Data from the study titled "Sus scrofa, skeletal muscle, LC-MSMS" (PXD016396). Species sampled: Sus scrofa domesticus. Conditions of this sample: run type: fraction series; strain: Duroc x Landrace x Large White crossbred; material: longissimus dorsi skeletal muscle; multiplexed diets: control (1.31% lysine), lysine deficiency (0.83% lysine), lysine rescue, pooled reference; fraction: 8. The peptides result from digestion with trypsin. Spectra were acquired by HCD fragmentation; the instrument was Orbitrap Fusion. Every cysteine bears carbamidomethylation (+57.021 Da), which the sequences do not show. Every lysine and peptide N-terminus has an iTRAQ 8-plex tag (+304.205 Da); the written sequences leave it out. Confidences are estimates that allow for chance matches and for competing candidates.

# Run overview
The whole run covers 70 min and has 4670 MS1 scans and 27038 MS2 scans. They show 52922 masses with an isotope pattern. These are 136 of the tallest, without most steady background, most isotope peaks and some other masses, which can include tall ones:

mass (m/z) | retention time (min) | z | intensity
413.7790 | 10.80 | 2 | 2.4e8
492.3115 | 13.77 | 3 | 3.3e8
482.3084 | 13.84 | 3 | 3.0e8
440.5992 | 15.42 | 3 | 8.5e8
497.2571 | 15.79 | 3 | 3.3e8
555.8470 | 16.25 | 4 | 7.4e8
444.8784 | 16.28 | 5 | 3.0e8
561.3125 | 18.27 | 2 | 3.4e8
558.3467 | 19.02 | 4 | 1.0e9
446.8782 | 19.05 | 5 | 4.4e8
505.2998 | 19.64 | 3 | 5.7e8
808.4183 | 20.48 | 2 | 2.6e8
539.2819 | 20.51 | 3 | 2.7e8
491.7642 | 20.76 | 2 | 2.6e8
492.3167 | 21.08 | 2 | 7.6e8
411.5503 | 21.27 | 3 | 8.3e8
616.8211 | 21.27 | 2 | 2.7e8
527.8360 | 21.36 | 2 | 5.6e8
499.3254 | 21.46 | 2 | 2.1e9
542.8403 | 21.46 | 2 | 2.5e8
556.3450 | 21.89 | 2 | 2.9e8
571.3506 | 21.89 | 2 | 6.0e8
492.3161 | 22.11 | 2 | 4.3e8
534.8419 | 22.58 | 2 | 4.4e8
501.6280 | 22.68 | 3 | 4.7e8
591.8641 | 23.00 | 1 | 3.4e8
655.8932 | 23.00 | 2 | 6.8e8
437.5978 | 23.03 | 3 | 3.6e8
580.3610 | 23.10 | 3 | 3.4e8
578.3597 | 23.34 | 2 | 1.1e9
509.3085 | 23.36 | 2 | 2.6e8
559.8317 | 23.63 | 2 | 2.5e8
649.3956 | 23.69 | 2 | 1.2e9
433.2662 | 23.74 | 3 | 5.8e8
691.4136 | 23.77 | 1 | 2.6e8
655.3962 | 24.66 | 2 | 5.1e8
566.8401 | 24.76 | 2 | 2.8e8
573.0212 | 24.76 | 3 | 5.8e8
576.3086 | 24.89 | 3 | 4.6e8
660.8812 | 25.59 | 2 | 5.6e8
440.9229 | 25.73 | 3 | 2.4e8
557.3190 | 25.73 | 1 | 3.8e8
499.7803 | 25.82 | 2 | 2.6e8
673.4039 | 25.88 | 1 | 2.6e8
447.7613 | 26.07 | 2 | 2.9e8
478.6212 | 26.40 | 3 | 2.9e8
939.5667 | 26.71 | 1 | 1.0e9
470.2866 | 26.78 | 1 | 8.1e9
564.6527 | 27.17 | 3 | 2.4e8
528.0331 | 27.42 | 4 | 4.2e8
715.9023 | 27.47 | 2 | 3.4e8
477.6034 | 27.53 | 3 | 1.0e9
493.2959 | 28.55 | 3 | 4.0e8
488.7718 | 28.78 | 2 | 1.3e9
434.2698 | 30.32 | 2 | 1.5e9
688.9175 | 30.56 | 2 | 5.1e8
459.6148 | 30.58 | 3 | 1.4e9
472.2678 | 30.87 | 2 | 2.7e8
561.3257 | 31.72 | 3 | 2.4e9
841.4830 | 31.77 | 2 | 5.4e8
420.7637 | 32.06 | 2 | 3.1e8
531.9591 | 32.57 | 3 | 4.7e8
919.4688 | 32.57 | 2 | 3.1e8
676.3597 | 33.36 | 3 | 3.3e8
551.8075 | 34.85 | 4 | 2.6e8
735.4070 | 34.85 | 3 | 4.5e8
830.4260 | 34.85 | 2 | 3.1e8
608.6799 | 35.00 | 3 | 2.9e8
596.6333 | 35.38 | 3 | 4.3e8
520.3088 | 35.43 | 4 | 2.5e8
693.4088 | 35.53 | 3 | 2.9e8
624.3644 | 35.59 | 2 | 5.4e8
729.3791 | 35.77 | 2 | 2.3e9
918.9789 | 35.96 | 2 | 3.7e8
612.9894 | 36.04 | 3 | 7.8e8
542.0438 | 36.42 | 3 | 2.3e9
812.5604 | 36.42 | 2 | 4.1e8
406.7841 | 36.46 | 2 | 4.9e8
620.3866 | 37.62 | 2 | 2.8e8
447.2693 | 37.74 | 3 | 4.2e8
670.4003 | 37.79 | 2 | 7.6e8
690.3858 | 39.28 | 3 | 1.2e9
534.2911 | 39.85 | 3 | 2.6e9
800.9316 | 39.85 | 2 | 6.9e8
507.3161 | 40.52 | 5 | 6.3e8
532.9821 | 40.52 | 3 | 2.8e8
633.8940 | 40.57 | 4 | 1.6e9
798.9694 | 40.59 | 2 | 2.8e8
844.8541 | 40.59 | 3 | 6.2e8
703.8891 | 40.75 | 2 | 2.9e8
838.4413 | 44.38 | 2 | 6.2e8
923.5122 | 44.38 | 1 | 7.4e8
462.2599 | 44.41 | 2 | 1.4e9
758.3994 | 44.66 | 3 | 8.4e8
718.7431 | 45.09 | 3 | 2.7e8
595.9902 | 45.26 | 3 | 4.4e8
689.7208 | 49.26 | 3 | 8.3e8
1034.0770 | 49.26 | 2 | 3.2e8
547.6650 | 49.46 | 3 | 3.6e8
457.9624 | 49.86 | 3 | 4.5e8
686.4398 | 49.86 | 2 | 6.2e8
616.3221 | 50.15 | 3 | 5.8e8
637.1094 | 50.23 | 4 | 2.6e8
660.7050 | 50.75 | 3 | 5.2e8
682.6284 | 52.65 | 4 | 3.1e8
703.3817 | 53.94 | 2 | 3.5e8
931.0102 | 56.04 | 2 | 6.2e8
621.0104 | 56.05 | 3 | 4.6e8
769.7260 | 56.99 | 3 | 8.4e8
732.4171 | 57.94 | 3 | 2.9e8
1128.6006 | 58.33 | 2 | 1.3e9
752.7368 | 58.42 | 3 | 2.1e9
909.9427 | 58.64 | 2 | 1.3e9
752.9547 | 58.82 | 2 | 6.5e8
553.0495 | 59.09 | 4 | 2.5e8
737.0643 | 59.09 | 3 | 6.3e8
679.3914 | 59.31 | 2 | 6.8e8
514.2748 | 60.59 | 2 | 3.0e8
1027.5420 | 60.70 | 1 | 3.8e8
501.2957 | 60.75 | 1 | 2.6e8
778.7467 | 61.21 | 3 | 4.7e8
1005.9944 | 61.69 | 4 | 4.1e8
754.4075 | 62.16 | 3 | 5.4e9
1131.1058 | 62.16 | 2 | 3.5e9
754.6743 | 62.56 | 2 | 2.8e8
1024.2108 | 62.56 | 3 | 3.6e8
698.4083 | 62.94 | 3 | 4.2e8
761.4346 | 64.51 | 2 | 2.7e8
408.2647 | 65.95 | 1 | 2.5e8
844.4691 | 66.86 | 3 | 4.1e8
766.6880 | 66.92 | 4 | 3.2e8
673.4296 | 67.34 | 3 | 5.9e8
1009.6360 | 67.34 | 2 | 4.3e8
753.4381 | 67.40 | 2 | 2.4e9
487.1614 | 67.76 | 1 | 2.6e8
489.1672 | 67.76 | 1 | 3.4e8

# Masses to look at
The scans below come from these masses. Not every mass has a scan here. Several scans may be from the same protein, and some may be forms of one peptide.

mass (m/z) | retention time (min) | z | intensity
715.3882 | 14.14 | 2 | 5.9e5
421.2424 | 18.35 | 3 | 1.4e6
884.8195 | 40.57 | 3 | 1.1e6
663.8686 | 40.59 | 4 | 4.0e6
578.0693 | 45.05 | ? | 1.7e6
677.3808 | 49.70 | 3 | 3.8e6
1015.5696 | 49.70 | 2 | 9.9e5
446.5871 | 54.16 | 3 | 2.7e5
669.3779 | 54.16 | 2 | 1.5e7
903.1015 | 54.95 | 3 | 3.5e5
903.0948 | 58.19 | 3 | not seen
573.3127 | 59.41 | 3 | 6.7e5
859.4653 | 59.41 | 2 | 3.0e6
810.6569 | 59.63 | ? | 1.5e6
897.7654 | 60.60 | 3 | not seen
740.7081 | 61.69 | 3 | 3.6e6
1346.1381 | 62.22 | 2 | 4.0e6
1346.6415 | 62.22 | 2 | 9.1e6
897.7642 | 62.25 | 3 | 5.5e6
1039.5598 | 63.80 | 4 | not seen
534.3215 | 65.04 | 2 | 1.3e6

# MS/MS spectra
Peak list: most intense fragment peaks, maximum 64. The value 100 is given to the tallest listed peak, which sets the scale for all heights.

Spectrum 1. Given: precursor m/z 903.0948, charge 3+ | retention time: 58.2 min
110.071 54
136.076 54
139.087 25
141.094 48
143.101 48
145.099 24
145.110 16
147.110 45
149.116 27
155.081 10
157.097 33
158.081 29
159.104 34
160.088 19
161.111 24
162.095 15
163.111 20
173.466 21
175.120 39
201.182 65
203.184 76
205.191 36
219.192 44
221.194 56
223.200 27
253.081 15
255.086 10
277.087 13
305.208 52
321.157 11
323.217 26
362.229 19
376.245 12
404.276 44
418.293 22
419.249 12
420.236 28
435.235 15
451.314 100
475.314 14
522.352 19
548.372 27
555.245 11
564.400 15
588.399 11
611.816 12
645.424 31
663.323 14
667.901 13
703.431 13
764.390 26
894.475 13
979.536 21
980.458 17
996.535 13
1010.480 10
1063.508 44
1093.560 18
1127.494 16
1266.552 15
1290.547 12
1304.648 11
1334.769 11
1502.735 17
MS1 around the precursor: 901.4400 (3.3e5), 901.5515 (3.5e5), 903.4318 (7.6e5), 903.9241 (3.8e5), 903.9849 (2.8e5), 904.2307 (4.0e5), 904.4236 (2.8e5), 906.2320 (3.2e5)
Proposed sequence: N(deam)GGETSEM(ox)YLIQPSDSIEPYR, probability 98%
Peak assignments:
Y immonium 136.08
y1 175.12
y2-NH3 321.16
b1 420.24
y3 435.24
b4 663.32
y6 764.39
b7 980.46
y9 1063.51
b8 1127.49
b9 1290.55
y11 1304.65

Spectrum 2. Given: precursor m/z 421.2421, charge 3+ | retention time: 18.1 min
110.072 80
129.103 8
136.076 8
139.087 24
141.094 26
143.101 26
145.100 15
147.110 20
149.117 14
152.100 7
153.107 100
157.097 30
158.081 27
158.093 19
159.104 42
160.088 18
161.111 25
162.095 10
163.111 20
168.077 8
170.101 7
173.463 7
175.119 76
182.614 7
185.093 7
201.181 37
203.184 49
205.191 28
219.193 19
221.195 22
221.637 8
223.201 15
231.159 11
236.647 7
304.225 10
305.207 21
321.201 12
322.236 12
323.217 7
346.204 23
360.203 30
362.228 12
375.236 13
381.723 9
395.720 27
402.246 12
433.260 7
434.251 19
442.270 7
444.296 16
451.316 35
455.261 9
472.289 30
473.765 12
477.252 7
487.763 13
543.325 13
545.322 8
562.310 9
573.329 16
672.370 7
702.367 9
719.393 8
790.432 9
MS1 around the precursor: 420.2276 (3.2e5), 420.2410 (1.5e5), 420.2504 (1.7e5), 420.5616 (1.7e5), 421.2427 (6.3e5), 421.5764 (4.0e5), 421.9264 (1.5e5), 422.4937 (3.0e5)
Proposed sequence: REEAPSLR, probability 99%
Peak assignments:
y1-NH3 158.09
y1 175.12
b1++ 231.16
y4++ 236.65
b3++ 360.20
y3 375.24
b4++ 395.72
y4-NH3 455.26
y4 472.29
b6++ 487.76
y5 543.33
b2-NH3 573.33
y6 672.37
b3-NH3 702.37
b3 719.39
b4 790.43

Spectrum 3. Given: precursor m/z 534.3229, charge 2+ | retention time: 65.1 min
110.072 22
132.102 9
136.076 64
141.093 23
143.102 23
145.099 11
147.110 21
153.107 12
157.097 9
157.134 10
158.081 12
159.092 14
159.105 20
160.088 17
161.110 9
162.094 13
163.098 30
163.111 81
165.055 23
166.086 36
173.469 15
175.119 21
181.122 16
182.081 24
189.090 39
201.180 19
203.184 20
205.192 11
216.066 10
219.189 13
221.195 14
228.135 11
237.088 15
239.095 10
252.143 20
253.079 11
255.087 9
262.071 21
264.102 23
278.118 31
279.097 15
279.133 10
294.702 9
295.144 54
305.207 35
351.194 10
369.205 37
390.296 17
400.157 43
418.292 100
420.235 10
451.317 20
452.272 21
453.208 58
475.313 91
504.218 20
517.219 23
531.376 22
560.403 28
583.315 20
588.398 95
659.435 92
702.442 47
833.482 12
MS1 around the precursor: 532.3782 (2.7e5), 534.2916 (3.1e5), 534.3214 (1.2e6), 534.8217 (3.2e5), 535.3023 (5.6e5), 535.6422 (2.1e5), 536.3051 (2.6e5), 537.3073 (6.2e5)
Proposed sequence: LGLALNY, probability 95%
Peak assignments:
Y immonium 136.08
y1 182.08
y2-NH3 279.10
whole tag 305.21
a1 390.30
b1 418.29
b2 475.31
a3 560.40
b3 588.40
b4 659.44

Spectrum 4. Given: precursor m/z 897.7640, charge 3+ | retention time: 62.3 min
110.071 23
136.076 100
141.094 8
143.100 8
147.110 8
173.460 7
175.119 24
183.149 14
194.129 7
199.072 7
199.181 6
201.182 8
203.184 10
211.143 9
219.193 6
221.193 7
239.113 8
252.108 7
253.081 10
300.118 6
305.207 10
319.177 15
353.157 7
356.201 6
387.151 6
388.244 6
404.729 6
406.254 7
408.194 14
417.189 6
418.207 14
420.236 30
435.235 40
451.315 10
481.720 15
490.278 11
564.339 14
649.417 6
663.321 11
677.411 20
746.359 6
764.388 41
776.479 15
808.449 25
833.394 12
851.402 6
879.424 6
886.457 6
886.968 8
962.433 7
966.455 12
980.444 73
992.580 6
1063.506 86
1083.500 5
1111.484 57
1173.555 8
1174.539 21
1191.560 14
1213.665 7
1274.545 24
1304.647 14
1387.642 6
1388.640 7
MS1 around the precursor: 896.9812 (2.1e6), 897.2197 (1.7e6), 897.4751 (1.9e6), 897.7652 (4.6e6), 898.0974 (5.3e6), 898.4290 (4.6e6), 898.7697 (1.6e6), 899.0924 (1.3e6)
Against scan 1, this peptide measures about 15.99 Da lighter. The peaks in common include that scan's b1, b4, b7, y1, y3, y9 and y11. Shifted by that mass: that scan's b8 to 1111.48, b9 to 1274.55.
Proposed sequence: N(deam)GGETSEMYLIQPSDSIEPYR, probability 99%
Peak assignments:
Y immonium 136.08
y1 175.12
int(PSD) 300.12
int(PSDS) 387.15
int(MYL) 408.19
y3-NH3 418.21
b1 420.24
y3 435.24
b4 663.32
b5-H2O 746.36
b6-H2O 833.39
b6 851.40
y7 879.42
b7-H2O 962.43
y8 966.46
b7 980.44
y9 1063.51
a8 1083.50
b8 1111.48
y10-H2O 1173.56
y10-NH3 1174.54
y10 1191.56
b9 1274.55
y11 1304.65
b10 1387.64
b10 13C 1388.64

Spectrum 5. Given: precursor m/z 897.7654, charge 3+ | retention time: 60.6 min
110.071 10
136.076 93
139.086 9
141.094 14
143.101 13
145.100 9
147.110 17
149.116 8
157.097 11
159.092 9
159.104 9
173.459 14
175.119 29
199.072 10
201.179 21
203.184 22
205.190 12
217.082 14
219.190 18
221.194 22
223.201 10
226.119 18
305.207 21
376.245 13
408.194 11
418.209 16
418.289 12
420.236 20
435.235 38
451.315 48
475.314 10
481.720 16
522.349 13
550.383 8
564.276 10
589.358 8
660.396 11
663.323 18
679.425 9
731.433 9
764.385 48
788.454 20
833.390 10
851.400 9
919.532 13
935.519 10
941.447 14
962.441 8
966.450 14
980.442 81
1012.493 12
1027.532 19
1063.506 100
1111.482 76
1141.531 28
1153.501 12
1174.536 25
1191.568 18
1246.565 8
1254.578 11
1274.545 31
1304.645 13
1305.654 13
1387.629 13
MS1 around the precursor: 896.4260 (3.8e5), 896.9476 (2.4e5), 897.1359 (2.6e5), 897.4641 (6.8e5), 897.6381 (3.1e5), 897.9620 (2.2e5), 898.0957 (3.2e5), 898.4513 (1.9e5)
The same precursor as scan 4, but 2 min earlier. Recurring here: that scan's b9, b10, y1, y3, y8, y9, y10 and y11.
Proposed sequence: N(deam)GGETSEMYLIQPSDSIEPYR, probability 99%
Peak assignments:
Y immonium 136.08
y1 175.12
int(SE-H2O) 199.07
int(SE) 217.08
int(QP) 226.12
int(MYL) 408.19
y3-NH3 418.21
b1 420.24
y3 435.24
y4 564.28
b4 663.32
b6-H2O 833.39
b6 851.40
b7-H2O 962.44
y8 966.45
b7 980.44
y9 1063.51
b8 1111.48
y10-NH3 1174.54
y10 1191.57
b9 1274.55
y11 1304.65
y11 13C 1305.65
b10 1387.63

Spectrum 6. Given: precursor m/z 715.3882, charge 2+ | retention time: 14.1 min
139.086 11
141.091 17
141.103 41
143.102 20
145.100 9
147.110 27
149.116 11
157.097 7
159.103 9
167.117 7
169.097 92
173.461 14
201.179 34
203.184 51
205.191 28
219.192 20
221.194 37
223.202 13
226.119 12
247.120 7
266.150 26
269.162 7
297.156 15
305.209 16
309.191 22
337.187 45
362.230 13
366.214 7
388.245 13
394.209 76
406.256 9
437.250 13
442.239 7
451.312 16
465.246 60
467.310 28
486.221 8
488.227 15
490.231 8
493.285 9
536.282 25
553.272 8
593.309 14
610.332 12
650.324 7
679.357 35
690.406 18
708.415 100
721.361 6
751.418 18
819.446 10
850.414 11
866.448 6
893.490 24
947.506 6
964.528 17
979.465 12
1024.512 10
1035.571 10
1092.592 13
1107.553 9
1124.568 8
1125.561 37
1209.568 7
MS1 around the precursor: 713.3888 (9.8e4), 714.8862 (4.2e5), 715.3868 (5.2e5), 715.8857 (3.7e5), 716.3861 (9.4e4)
Proposed sequence: TSADGNEK, probability 90%
Peak assignments:
whole tag 305.21
b1 406.26
y1 451.31
b2 493.29
b4 679.36
y4 751.42
b6 850.41
y5 866.45
b7 979.47
y7 1024.51

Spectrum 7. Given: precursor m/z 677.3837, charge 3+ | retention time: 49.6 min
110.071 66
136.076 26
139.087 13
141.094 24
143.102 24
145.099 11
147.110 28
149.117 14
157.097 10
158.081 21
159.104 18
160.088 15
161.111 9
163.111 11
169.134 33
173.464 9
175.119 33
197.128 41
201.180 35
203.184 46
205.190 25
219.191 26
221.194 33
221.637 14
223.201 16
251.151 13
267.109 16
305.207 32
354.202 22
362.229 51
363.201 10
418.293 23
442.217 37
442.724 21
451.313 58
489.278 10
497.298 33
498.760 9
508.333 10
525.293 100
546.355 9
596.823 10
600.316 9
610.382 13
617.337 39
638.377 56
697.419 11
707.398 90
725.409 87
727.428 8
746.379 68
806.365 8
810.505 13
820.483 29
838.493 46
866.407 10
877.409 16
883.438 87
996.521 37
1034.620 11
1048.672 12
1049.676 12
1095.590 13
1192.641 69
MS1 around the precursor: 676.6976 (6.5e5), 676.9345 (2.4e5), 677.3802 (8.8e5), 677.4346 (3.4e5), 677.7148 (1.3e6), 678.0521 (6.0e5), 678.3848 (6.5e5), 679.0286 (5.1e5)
Proposed sequence: GYISIPVIHEQNVTR, probability 99%
Peak assignments:
H immonium 110.07
Y immonium 136.08
int(PV-CO) 169.13
y1 175.12
int(PV) 197.13
int(IH) 251.15
int(HE) 267.11
b1 362.23
y7++ 442.22
y4 489.28
a2 497.30
y8++ 498.76
b2 525.29
y10++ 596.82
y5-NH3 600.32
a3 610.38
y5 617.34
b3 638.38
a4 697.42
b10++ 707.40
b4 725.41
y6 746.38
a5 810.51
b5-H2O 820.48
b5 838.49
y7-NH3 866.41
y7 883.44
y8 996.52
b7 1034.62
y9 1095.59
y10 1192.64

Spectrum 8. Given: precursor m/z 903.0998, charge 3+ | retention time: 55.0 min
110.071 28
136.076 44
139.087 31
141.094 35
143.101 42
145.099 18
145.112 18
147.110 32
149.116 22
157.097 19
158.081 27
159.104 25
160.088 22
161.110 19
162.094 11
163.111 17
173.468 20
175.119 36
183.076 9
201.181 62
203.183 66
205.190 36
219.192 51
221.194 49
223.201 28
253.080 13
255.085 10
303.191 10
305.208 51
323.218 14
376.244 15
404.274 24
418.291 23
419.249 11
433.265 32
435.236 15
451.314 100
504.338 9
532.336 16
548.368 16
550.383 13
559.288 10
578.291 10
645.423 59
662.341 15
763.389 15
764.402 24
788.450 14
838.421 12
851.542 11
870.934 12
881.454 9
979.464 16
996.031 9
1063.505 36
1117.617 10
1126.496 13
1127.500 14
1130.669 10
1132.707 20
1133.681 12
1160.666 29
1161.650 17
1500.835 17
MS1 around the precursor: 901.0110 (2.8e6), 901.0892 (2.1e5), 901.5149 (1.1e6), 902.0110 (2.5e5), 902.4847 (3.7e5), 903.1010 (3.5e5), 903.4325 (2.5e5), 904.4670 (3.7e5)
Proposed sequence: NGGETSEM(ox)YLIQPSDSIEPYR at M+1, probability 90%
Peak assignments:
Y immonium 136.08
y1 175.12
y3 435.24
b4 662.34
b5 763.39
y6 764.40
b7 979.46
y9 1063.51
b8 1126.50
b8 13C 1127.50

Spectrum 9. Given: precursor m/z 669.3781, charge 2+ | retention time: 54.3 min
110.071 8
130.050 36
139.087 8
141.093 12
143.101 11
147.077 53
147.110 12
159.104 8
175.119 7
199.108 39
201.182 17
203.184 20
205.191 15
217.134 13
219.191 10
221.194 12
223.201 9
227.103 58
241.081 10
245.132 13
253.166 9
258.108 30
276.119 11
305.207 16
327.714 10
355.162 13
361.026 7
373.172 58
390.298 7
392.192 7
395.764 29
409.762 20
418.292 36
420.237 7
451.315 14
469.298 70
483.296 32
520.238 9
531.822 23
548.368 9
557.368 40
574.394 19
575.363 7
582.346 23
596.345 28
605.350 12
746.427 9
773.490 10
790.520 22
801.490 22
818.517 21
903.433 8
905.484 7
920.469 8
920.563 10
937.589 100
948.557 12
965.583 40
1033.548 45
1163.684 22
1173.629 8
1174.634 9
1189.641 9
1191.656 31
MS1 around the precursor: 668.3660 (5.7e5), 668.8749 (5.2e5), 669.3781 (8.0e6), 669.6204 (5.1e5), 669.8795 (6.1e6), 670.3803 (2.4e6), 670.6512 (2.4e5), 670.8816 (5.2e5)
Proposed sequence: IRPFFPEQ, probability 98%
Peak assignments:
y1-NH3 130.05
y1 147.08
int(PE-CO) 199.11
int(PE) 227.10
y2-H2O 258.11
y2 276.12
y3-H2O 355.16
y3 373.17
a1 390.30
b4++ 409.76
b1 418.29
b5++ 483.30
y4 520.24
b6++ 531.82
b2-NH3 557.37
b2 574.39
b7++ 596.35
a4 790.52
b4-NH3 801.49
b4 818.52
y7-NH3 903.43
y7 920.47
a5 937.59
b5-NH3 948.56
b5 965.58

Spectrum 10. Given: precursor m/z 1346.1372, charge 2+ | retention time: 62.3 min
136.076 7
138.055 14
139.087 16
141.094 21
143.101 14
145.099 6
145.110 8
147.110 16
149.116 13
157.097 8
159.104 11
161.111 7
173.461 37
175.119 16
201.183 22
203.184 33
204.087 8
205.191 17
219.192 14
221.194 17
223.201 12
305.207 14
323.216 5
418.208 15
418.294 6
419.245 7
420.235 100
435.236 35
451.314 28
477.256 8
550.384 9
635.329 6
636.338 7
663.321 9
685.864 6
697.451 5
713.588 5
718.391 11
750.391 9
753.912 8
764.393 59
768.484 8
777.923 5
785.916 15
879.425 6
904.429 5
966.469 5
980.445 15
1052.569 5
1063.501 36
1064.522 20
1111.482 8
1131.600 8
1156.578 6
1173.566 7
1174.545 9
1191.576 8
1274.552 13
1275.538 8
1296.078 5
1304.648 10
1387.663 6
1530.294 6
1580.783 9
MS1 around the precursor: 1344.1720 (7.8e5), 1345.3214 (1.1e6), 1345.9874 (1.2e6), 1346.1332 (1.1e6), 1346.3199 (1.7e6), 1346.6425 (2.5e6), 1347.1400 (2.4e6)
The same neutral mass as scan 4, in a different charge state and at about the same time. Recurring here: that scan's b9, y1, y3, y7, y8, y9, y10 and y11.
Proposed sequence: N(deam)GGETSEMYLIQPSDSIEPYR, probability 99%
Peak assignments:
Y immonium 136.08
y1 175.12
y3-NH3 418.21
b1 420.24
y3 435.24
b2 477.26
a4 635.33
b4 663.32
y6 764.39
y7 879.43
y8 966.47
b7 980.45
y9 1063.50
b8 1111.48
y10-H2O 1173.57
y10-NH3 1174.55
y10 1191.58
b9 1274.55
y11 1304.65
y13 1580.78

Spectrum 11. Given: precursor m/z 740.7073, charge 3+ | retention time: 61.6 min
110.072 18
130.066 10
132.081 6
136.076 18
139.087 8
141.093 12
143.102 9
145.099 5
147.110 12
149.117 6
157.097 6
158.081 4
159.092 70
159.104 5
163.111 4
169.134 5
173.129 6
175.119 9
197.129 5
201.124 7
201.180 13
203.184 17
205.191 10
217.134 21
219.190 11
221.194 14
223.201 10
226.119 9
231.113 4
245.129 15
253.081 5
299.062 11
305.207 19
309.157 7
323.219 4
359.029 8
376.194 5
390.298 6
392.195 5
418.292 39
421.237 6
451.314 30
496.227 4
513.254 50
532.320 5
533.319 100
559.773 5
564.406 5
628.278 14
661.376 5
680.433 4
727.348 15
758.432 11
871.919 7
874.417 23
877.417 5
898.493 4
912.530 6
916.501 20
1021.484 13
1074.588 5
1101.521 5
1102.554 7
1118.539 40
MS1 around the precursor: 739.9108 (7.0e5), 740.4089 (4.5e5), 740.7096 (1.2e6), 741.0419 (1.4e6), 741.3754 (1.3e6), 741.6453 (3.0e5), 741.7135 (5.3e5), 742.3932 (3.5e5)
Proposed sequence: IDPQTGWPFFVDHNSR, probability 99%
Peak assignments:
H immonium 110.07
W immonium 159.09
y1 175.12
int(PF-CO) 217.13
int(PQ) 226.12
int(PF) 245.13
y3 376.19
a1 390.30
int(PFF) 392.20
b1 418.29
y4-NH3 496.23
y4 513.25
b2 533.32
y9++ 559.77
y5 628.28
y6 727.35
b4 758.43
y7 874.42
b6-H2O 898.49
b6 916.50
y8 1021.48
y9-NH3 1101.52
y9 1118.54

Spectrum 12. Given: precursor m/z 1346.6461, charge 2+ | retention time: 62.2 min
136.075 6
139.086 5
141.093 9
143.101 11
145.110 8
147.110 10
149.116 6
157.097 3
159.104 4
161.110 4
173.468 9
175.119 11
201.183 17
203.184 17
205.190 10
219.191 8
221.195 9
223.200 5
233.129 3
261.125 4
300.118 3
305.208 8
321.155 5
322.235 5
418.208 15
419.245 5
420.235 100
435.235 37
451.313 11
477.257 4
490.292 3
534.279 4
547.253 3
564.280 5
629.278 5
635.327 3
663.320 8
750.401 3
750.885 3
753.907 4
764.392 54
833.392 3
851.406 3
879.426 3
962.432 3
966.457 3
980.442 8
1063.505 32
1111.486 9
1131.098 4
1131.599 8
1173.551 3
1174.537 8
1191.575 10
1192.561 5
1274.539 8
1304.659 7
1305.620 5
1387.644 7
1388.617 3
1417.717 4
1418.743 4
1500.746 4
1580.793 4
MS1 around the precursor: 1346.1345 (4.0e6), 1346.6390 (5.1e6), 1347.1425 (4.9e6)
Proposed sequence: N(deam)GGETSEMYLIQPSDSIEPYR at M+1, probability 90%
Peak assignments:
Y immonium 136.08
y1 175.12
int(PY-CO) 233.13
int(PY) 261.13
int(PSD) 300.12
y2-NH3 321.16
y3-NH3 418.21
b1 420.24
y3 435.24
b2 477.26
b3 534.28
y4-NH3 547.25
y4 564.28
int(PSDSIE) 629.28
a4 635.33
b4 663.32
y6 764.39
b6-H2O 833.39
b6 851.41
y7 879.43
b7-H2O 962.43
y8 966.46
b7 980.44
y9 1063.51
b8 1111.49
y10-H2O 1173.55
y10-NH3 1174.54
y10 1191.58
b9 1274.54
y11 1304.66
b10 1387.64
y12 1417.72
b11 1500.75
y13 1580.79

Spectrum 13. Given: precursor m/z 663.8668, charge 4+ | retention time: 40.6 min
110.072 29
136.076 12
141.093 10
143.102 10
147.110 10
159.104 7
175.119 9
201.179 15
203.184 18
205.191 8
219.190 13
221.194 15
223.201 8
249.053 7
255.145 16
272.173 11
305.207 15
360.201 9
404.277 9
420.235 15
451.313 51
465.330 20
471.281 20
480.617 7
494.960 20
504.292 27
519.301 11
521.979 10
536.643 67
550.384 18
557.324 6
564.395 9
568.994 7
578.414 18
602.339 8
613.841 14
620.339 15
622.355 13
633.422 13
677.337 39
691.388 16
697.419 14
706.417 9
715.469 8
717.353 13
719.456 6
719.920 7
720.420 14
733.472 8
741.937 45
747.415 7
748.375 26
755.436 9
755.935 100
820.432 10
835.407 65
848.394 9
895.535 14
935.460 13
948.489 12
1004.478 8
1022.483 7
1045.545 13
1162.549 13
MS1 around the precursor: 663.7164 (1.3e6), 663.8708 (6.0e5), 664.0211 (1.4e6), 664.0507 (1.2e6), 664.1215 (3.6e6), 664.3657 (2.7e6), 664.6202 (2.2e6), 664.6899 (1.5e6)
Proposed sequence: REEAPSLRPVAPPISAGGYQPR, probability 99%
Peak assignments:
Y immonium 136.08
y1 175.12
y2-NH3 255.15
y2 272.17
b3++ 360.20
b10+++ 480.62
b11+++ 504.29
b12+++ 536.64
b13+++ 568.99
b8-NH3++ 613.84
b8++ 622.36
y6 677.34
b10++ 720.42
b11-NH3++ 747.42
y7 748.38
b11++ 755.94
y8 835.41
y9 948.49
y10 1045.55

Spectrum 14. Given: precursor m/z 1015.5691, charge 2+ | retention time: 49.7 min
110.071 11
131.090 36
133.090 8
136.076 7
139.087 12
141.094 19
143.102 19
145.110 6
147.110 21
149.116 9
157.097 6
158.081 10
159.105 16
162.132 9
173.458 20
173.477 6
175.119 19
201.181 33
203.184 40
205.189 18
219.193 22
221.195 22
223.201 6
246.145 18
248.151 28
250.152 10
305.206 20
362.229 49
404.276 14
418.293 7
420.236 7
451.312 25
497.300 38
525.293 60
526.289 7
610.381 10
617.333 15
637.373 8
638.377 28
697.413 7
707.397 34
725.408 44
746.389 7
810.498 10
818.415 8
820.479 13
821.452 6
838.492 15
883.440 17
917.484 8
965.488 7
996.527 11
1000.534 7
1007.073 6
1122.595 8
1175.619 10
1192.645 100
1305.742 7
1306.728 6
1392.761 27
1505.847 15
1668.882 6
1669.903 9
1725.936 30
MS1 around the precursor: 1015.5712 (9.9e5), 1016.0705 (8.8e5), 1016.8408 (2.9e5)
Same neutral mass as scan 7, at another charge and at about the same time. Recurring here: that scan's b5, b10++, y1, y5, y6, y7, y8 and y10.
Proposed sequence: GYISIPVIHEQNVTR, probability 99%
Peak assignments:
H immonium 110.07
Y immonium 136.08
y1 175.12
b1 362.23
a2 497.30
b2 525.29
a3 610.38
y5 617.33
b3 638.38
a4 697.41
b10++ 707.40
b4 725.41
y6 746.39
a5 810.50
b5-H2O 820.48
b5 838.49
y7 883.44
y8 996.53
parent-NH3++ 1007.07
y10-NH3 1175.62
y10 1192.65
y11 1305.74
y12 1392.76
y13 1505.85
y14 1668.88

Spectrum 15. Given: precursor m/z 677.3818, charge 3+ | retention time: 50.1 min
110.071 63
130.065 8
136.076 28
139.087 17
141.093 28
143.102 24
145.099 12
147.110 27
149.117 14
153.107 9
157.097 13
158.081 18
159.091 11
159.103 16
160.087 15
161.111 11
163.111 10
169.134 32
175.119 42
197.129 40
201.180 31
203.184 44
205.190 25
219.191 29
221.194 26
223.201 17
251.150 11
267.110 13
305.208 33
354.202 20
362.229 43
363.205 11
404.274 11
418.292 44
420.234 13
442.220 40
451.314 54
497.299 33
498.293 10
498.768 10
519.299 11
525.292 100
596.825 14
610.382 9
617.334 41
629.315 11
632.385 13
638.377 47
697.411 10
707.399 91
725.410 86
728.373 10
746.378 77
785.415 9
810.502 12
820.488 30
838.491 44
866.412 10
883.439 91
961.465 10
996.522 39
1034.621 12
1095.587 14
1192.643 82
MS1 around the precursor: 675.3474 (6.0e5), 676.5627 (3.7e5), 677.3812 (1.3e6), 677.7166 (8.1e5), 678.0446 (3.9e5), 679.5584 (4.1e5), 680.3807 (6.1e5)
The same neutral mass as scan 14, at another charge and at about the same time. The peaks in common include scan 14's b5, b10++, y1, y5, y6, y7, y8 and y10.
Proposed sequence: GYISIPVIHEQNVTR, probability 99%
Peak assignments:
H immonium 110.07
Y immonium 136.08
int(PV-CO) 169.13
y1 175.12
int(PV) 197.13
int(IH) 251.15
int(HE) 267.11
b1 362.23
y7++ 442.22
a2 497.30
y8++ 498.77
b2 525.29
y10++ 596.83
a3 610.38
y5 617.33
b3 638.38
a4 697.41
b10++ 707.40
b4 725.41
y6-H2O 728.37
y6 746.38
a5 810.50
b5-H2O 820.49
b5 838.49
y7-NH3 866.41
y7 883.44
y8 996.52
b7 1034.62
y9 1095.59
y10 1192.64

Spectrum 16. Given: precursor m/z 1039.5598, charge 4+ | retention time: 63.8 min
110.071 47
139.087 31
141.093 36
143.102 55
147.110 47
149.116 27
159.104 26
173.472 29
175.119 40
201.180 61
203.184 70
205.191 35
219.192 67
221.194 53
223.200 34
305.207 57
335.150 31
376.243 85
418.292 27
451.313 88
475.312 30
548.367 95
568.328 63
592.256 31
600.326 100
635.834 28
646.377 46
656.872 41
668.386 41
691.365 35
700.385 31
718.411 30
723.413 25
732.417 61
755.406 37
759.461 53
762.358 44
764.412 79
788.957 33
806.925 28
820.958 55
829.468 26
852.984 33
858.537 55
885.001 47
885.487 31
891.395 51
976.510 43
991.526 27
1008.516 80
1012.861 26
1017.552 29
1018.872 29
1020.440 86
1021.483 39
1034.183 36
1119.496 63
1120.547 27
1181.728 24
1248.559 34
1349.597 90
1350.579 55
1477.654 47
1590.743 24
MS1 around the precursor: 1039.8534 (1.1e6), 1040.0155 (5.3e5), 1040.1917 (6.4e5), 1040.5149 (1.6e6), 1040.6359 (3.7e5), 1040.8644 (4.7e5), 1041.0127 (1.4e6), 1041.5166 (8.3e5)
Proposed sequence: AVGNIVTGTDEQTQVVLNCDALSHFPALLTHPK at M+1, probability 55%
Peak assignments:
H immonium 110.07
b1 376.24
y1 451.31
b2 475.31
y2 548.37
b4 646.38
y3-NH3 668.39
b5 759.46
b6 858.54

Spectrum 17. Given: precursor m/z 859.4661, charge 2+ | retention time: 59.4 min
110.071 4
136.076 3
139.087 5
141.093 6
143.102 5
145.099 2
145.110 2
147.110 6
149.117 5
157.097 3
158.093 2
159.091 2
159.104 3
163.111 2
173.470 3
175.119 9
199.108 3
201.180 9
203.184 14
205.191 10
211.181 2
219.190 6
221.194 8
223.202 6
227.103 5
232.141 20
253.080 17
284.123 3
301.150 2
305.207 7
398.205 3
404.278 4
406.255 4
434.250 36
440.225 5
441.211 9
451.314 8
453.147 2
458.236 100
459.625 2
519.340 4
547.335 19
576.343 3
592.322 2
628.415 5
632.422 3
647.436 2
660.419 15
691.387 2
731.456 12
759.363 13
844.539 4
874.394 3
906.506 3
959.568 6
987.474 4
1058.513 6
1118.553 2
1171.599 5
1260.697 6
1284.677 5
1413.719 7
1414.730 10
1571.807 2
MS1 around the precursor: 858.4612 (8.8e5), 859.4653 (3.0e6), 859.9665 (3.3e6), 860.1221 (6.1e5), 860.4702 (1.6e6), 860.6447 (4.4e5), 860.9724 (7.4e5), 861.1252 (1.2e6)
Proposed sequence: ELLALDSVDPEGR, probability 99%
Peak assignments:
y1-NH3 158.09
y1 175.12
int(PE-CO) 199.11
int(PE) 227.10
y2 232.14
int(PEG) 284.12
a1 406.26
b1 434.25
y4-H2O 440.23
y4-NH3 441.21
y4 458.24
a2 519.34
b2 547.34
a3 632.42
b3 660.42
b4 731.46
y7 759.36
b5 844.54
y8 874.39
b6 959.57
y9 987.47
y10 1058.51
y11 1171.60
b9 1260.70
y12 1284.68

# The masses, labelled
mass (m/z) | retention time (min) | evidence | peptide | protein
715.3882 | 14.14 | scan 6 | TSADGNEK | YWHAG
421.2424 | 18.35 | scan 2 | REEAPSLR | Fibrinogen beta chain (A0A480TMT6)
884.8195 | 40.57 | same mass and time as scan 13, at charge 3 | REEAPSLRPVAPPISAGGYQPR | Fibrinogen beta chain (A0A480TMT6)
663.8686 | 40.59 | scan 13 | REEAPSLRPVAPPISAGGYQPR | Fibrinogen beta chain (A0A480TMT6)
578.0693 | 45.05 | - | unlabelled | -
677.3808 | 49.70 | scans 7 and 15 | GYISIPVIHEQNVTR | BAG3
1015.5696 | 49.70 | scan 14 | GYISIPVIHEQNVTR | BAG3
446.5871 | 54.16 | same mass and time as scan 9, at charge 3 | IRPFFPEQ | Fibrinogen beta chain (A0A480TMT6)
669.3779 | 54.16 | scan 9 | IRPFFPEQ | Fibrinogen beta chain (A0A480TMT6)
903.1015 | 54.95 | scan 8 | NGGETSEM(ox)YLIQPSDSIEPYR at M+1 | Fibrinogen beta chain (A0A480TMT6)
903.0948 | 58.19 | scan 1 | N(deam)GGETSEM(ox)YLIQPSDSIEPYR | Fibrinogen beta chain (A0A480TMT6)
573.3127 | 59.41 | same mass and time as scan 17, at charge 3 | ELLALDSVDPEGR | BAG3
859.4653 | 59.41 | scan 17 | ELLALDSVDPEGR | BAG3
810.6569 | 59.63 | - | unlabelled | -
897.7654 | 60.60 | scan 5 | N(deam)GGETSEMYLIQPSDSIEPYR | Fibrinogen beta chain (A0A480TMT6)
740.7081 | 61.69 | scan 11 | IDPQTGWPFFVDHNSR | BAG3
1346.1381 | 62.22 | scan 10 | N(deam)GGETSEMYLIQPSDSIEPYR | Fibrinogen beta chain (A0A480TMT6)
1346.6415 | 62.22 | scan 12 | N(deam)GGETSEMYLIQPSDSIEPYR at M+1 | Fibrinogen beta chain (A0A480TMT6)
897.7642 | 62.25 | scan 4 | N(deam)GGETSEMYLIQPSDSIEPYR | Fibrinogen beta chain (A0A480TMT6)
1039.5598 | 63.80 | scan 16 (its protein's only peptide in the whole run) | AVGNIVTGTDEQTQVVLNCDALSHFPALLTHPK at M+1 (uncertain) | KPNA4, if the peptide is right (rests on one peptide)
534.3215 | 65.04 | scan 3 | LGLALNY | YWHAG

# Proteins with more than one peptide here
- Scans 1, 2, 4, 5, 8, 9, 10, 12 and 13: 4 peptides of Fibrinogen beta chain (A0A480TMT6). These scans cover residues 57-78, 251-271 and 488-495 of its 495 residues.
- Scans 3 and 6: 2 peptides of Tyrosine 3-monooxygenase/tryptophan 5-monooxygenase activation protein gamma (YWHAG, A0A4X1UM41). These scans cover residues 70-77 and 173-179 of its 247 residues.
- Scans 7, 11, 14, 15 and 17: 3 peptides of BAG family molecular chaperone regulator 3 (BAG3, A0A0B8RTW8). These scans cover residues 32-47, 207-221 and 463-475 of its 574 residues.